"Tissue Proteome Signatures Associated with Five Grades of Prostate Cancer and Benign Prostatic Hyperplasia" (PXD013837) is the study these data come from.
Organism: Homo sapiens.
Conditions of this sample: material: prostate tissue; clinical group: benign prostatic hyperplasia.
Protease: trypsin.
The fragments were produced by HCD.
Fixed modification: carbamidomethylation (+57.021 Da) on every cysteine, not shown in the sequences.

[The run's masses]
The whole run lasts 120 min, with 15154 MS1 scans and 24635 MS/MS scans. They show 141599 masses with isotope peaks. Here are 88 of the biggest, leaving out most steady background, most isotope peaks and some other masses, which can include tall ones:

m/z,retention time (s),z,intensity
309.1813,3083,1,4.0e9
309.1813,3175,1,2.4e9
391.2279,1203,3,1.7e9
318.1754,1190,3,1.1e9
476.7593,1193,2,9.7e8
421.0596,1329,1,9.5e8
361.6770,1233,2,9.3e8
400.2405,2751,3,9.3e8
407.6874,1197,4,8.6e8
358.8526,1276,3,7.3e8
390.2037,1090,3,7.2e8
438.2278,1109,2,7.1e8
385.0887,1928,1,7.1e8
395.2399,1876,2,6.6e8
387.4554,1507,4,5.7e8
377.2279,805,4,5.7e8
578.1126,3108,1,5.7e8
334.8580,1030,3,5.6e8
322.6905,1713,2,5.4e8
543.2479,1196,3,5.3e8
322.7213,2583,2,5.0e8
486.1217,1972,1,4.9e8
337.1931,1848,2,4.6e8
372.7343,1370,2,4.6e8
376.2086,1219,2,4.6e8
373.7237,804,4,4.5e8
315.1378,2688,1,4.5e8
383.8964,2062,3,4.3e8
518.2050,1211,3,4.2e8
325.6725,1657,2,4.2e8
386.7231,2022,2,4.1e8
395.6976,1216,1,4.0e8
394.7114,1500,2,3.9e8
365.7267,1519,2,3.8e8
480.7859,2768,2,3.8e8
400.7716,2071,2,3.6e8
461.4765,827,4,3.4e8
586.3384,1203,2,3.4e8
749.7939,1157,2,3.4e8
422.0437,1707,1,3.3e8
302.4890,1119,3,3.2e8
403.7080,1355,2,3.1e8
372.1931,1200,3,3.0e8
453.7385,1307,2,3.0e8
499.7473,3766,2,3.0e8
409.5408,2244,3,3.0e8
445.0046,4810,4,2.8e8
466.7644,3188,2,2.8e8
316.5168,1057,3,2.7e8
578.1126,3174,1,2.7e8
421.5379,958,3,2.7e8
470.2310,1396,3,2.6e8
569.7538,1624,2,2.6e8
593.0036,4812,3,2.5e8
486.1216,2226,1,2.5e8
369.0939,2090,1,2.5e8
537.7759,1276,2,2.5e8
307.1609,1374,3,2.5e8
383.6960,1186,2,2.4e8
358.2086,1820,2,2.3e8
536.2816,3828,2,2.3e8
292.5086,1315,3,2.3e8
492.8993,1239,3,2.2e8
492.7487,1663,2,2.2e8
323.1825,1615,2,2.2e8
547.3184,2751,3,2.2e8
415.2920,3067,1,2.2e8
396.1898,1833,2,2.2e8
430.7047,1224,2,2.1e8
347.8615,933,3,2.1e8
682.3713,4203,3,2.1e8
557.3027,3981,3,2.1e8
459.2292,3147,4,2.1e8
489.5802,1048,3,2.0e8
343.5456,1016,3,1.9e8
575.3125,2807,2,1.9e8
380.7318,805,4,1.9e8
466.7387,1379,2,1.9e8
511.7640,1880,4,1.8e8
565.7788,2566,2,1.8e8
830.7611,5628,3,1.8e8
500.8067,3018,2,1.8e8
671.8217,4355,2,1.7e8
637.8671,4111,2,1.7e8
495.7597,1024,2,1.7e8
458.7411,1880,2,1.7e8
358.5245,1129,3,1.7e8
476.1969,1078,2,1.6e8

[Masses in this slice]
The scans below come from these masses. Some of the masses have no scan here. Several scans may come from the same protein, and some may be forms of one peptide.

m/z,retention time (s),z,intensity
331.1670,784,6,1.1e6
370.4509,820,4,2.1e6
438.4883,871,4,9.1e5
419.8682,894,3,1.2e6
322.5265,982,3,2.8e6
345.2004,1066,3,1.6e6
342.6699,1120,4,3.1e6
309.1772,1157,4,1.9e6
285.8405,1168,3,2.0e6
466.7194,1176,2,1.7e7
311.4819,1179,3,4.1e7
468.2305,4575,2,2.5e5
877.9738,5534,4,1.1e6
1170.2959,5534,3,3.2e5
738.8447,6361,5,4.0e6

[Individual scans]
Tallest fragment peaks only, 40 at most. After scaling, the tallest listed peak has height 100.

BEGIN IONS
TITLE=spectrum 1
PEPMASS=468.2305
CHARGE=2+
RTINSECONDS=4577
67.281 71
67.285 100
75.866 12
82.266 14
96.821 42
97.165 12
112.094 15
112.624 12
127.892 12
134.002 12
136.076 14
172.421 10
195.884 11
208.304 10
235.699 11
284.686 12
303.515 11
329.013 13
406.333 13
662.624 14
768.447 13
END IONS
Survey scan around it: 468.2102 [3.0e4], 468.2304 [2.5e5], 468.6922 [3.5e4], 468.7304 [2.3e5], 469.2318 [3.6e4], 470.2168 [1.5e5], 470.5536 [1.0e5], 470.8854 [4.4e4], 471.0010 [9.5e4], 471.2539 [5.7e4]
Likeliest peptide: no peptide assigned

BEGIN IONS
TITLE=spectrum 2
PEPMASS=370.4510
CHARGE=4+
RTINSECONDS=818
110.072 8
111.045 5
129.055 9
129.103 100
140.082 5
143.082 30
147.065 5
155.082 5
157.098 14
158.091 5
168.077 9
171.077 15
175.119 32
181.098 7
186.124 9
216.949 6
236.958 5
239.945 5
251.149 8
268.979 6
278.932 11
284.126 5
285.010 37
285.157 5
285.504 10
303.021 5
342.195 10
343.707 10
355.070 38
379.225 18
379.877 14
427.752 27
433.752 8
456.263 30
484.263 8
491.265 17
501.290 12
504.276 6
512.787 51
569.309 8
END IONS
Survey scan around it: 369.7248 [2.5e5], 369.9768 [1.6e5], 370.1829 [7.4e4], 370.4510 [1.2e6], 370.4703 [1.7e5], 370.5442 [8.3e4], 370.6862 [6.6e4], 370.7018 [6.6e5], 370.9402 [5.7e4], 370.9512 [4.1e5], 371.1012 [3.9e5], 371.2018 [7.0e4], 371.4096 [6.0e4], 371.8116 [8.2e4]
Likeliest peptide: GVQGP[Oxidation]P[Oxidation]GPAGKP[Oxidation]GRR
Posterior probability: 75%
Competing matches: something else (25%)
Annotation:
a2: 129.103
y10²⁺: 512.787
y1: 175.119
y9²⁺: 456.263
GP[Oxidation]-CO internal: 143.082
y8²⁺: 427.752
y7²⁺: 379.225
GP[Oxidation] internal: 171.077
b2: 157.098
y11³⁺: 379.877
y4: 501.290
y6²⁺: 343.707
y10³⁺: 342.195
y8³⁺: 285.504
GK internal: 186.124
y4-NH3: 484.263
y4²⁺: 251.149
y11²⁺: 569.309
y10-NH3²⁺: 504.276
b3: 285.157
GP internal: 155.082
y1-NH3: 158.091
GP[Oxidation]P[Oxidation] internal: 284.126

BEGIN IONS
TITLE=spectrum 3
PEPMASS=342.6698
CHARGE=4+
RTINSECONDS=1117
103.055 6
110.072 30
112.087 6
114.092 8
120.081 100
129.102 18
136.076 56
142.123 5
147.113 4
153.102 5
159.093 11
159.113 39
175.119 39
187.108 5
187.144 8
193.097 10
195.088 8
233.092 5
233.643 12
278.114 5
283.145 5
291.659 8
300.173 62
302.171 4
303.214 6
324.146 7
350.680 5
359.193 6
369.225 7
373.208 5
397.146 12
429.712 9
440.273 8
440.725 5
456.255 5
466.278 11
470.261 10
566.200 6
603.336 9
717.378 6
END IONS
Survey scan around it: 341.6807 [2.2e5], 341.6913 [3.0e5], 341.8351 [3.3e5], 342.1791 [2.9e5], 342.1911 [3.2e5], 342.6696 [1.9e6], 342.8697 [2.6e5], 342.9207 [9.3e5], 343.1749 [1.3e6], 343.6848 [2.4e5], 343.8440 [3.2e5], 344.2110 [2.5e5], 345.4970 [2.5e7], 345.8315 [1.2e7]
Likeliest peptide: SVWHGSDPNGRR
Posterior probability: 90%
Annotation:
y5²⁺: 300.173
y1: 175.119
a2: 159.113
imm. H: 110.072
HGSD internal: 397.146
imm. W: 159.093
y8²⁺: 429.712
y5-NH3²⁺: 291.659
imm. R-NH3: 112.087
b2: 187.108

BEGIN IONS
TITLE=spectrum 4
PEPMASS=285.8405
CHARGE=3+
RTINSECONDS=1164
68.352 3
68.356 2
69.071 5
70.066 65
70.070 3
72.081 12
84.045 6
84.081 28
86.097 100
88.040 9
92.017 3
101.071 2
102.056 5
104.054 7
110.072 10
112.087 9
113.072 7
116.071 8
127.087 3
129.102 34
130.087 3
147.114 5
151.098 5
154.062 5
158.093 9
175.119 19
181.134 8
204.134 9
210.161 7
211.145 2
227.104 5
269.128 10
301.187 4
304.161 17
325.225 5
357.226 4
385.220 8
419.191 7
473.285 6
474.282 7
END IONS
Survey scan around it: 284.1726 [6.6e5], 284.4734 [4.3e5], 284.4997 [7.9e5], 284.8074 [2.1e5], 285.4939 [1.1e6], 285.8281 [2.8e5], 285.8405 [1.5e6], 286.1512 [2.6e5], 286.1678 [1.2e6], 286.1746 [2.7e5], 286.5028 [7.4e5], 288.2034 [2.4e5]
Likeliest peptide: LRDLGPGK
Posterior probability: 90%
Annotation:
imm. L/I: 86.097
imm. P: 70.066
y1-H2O: 129.102
imm. K-NH3: 84.081
y2: 204.134
imm. D: 88.040
imm. R-NH3: 112.087
b3: 385.220
y3²⁺: 151.098
y1: 147.114
a3: 357.226
y3: 301.187
b2-NH3²⁺: 127.087
y1-NH3: 130.087

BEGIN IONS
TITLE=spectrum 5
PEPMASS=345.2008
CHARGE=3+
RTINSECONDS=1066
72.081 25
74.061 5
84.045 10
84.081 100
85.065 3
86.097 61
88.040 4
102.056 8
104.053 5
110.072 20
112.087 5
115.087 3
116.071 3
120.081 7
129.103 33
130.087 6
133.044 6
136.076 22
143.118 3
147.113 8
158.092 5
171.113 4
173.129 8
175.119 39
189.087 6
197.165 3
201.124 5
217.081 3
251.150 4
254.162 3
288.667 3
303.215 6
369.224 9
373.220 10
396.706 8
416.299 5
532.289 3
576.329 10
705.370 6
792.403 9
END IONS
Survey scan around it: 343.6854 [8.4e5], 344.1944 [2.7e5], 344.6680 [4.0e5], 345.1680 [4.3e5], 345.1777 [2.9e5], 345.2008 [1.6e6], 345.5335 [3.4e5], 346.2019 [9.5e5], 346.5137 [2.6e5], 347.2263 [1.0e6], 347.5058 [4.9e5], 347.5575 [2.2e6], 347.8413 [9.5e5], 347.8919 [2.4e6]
Likeliest peptide: KLSECLKR
Posterior probability: 99%
Annotation:
imm. K-NH3: 84.081
imm. L/I: 86.097
y1: 175.119
y4: 576.329
imm. E-H2O: 84.045
y6: 792.403
y6²⁺: 396.706
imm. E: 102.056
y5: 705.370
y2: 303.215
imm. C(cam): 133.044
y3: 416.299
imm. R-NH3: 112.087
y1-NH3: 158.092
y4²⁺: 288.667

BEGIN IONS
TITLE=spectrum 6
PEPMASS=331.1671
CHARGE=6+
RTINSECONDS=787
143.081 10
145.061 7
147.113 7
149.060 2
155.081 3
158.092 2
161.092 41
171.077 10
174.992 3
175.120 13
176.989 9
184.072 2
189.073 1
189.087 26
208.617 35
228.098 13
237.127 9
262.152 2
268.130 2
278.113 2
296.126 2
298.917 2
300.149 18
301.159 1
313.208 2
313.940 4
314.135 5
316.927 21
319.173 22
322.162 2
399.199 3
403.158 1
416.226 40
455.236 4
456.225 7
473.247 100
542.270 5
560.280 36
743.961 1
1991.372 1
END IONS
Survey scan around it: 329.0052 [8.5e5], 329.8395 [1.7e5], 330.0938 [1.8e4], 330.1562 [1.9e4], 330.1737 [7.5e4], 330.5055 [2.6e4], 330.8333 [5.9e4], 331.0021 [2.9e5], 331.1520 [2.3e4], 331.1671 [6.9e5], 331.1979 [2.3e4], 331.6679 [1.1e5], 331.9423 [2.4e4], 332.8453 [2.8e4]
Likeliest peptide: AAEDSARPELPDSAVGPGSR
Posterior probability: 90%
Annotation:
y5: 473.247
y4: 416.226
b11-H2O²⁺: 560.280
y4²⁺: 208.617
y3: 319.173
y1: 175.120
b2: 143.081
y5²⁺: 237.127
y5-NH3: 456.225
GS internal: 145.061
y5-H2O: 455.236
GP internal: 155.081
y4-NH3: 399.199
y2: 262.152
y1-NH3: 158.092
y3-H2O: 301.159

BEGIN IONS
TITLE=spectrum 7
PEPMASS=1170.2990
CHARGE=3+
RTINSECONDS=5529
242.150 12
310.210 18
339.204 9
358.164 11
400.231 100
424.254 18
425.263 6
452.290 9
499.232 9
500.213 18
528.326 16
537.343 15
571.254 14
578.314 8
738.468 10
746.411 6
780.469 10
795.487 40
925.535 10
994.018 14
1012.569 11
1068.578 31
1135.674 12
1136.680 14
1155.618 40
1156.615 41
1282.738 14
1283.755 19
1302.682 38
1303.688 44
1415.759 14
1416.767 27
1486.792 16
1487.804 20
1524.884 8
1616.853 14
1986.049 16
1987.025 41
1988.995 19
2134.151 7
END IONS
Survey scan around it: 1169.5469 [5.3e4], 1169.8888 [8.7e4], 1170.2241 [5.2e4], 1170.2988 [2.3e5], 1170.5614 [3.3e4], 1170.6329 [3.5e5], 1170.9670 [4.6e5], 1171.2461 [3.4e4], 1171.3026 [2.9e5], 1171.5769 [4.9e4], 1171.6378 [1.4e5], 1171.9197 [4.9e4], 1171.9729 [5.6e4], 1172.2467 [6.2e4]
Likeliest peptide: AAVPIVNLKDELLFPSWEALFSGSEGPLKPGAR
Posterior probability: 90%
Annotation:
y4: 400.231
y13 isotope: 1303.688
y12 isotope: 1156.615
y12: 1155.618
y8: 795.487
y13: 1302.682
y11: 1068.578
y15 isotope: 1487.804
PIVN internal: 424.254
VPI internal: 310.210
PSWE internal: 500.213
y15: 1486.792
y5: 528.326
PIVNL internal: 537.343
PSWEA internal: 571.254
y14: 1415.759
b3: 242.150
DEL internal: 358.164
y7: 738.468
b4: 339.204
b5: 452.290
y12²⁺: 578.314

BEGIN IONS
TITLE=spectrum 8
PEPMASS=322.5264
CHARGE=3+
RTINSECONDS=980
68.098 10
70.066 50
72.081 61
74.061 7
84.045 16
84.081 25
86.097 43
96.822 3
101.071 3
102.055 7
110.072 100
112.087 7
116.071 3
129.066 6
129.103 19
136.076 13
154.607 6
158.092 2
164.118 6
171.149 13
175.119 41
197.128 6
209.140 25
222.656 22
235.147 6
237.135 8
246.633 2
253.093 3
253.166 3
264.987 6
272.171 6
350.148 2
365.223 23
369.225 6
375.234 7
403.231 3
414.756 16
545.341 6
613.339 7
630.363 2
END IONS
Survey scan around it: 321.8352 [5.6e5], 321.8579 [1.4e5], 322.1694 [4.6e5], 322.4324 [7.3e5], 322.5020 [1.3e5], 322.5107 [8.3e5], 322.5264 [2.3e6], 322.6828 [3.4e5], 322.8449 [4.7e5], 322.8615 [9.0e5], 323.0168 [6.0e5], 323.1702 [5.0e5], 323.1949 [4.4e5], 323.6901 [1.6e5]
Likeliest peptide: HVVGEIRR
Posterior probability: 99%
Annotation:
imm. H: 110.072
imm. V: 72.081
imm. L/I: 86.097
y1: 175.119
a2: 209.140
y6²⁺: 365.223
y3²⁺: 222.656
y7²⁺: 414.756
imm. E-H2O: 84.045
b2: 237.135
y5-NH3: 613.339
imm. R-NH3: 112.087
imm. E: 102.055
y1-NH3: 158.092
y5: 630.363

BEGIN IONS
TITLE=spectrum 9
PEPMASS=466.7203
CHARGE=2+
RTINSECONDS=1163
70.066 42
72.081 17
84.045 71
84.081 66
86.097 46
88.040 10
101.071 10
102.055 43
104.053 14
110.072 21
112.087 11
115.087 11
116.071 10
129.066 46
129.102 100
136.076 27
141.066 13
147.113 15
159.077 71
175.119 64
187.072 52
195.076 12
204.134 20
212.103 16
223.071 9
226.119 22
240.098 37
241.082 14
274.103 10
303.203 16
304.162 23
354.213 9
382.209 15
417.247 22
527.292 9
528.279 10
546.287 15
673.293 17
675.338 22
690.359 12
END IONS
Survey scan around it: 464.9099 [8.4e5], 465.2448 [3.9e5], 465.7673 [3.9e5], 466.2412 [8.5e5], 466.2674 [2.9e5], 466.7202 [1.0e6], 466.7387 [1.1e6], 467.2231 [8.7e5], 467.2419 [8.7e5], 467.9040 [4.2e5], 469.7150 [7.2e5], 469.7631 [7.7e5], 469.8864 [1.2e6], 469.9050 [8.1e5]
Likeliest peptide: EQEELER
Posterior probability: 85%
Competing matches: EQEEELR (15%)
More than one peptide fits the precursor and some of the fragments.
Annotation under the best match:
imm. E-H2O: 84.045
y1: 175.119
imm. L/I: 86.097
a1: 102.055
b2-H2O: 240.098
y2: 304.162
y5: 675.338
y3: 417.247
y4: 546.287
b2-NH3: 241.082
imm. R-NH3: 112.087
y4-H2O: 528.279
imm. Q: 101.071

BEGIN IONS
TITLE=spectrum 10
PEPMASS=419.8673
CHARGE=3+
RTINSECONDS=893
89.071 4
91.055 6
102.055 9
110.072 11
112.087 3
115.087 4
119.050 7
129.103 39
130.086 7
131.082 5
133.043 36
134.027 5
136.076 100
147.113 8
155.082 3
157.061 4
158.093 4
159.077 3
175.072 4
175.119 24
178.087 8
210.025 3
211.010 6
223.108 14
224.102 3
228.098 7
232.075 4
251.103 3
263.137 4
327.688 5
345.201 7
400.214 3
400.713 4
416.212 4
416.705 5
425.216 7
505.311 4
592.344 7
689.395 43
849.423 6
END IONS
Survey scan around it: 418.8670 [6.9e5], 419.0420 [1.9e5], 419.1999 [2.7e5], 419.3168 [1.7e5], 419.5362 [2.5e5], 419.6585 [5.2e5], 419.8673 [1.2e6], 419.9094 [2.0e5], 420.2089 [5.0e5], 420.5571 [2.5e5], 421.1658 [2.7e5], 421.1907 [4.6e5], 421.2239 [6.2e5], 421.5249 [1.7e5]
Likeliest peptide: YSSACPSTTKR
Posterior probability: 99%
Annotation:
imm. Y: 136.076
y6: 689.395
imm. C(cam): 133.043
y1: 175.119
a2: 223.108
y5: 592.344
y7²⁺: 425.216
y6²⁺: 345.201
y7: 849.423
SA-CO internal: 131.082
y7-NH3²⁺: 416.705
AC internal: 232.075
y4: 505.311
SS internal: 175.072
y7-H2O²⁺: 416.212
SS-H2O internal: 157.061
y1-NH3: 158.093
b2: 251.103
SA internal: 159.077
imm. R-NH3: 112.087

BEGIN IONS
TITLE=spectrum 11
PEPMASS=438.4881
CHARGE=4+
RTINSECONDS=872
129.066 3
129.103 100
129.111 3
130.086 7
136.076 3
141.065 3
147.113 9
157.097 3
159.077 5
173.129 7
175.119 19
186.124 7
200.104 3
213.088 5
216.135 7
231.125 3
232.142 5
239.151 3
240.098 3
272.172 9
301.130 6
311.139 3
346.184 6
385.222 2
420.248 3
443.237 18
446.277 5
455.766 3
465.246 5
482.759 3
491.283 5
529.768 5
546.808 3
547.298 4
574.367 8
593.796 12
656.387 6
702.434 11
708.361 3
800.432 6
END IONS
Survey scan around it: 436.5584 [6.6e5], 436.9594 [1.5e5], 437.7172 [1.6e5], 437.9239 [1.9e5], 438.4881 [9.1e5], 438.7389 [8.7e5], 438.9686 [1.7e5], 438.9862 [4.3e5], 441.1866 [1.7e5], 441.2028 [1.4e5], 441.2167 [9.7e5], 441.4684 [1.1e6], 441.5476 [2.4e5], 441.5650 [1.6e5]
Likeliest peptide: GKAQQEQAAHQASLRK
Posterior probability: 99%
Annotation:
y1-H2O: 129.103
y6: 702.434
y1: 147.113
y5: 574.367
y1-NH3: 130.086
b2: 186.124
y9²⁺: 491.283
y10-NH3²⁺: 546.808
y7²⁺: 420.248
b3-H2O: 239.151
y8²⁺: 455.766
b4: 385.222

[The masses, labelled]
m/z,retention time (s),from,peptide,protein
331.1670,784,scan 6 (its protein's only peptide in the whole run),AAEDSARPELPDSAVGPGSR,WNK4 (rests on one peptide)
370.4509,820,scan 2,GVQGP[Oxidation]P[Oxidation]GPAGKP[Oxidation]GRR (uncertain),"COL5A1, if the peptide is right"
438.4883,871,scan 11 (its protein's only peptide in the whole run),GKAQQEQAAHQASLRK,TACC2 (rests on one peptide)
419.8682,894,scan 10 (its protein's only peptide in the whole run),YSSACPSTTKR,MAP2 (rests on one peptide)
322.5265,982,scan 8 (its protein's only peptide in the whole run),HVVGEIRR,GALK1 (rests on one peptide)
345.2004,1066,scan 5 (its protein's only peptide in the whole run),KLSECLKR,BAX (rests on one peptide)
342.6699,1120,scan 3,SVWHGSDPNGRR,COL18A1
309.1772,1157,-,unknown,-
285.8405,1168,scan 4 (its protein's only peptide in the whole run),LRDLGPGK,AGRN (rests on one peptide)
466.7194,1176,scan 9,EQEELER,MAP7 (or a close relative)
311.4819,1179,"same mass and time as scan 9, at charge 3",EQEELER,MAP7 (or a close relative)
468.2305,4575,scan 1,unknown,-
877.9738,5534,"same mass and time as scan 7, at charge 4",AAVPIVNLKDELLFPSWEALFSGSEGPLKPGAR,COL18A1
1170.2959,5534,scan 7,AAVPIVNLKDELLFPSWEALFSGSEGPLKPGAR,COL18A1
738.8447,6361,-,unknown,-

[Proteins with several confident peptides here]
- Scans 3 and 7: 2 peptides of Collagen alpha-1(XVIII) chain (COL18A1, P39060). These scans cover residues 1638-1670 and 1689-1700 of its 1754 residues.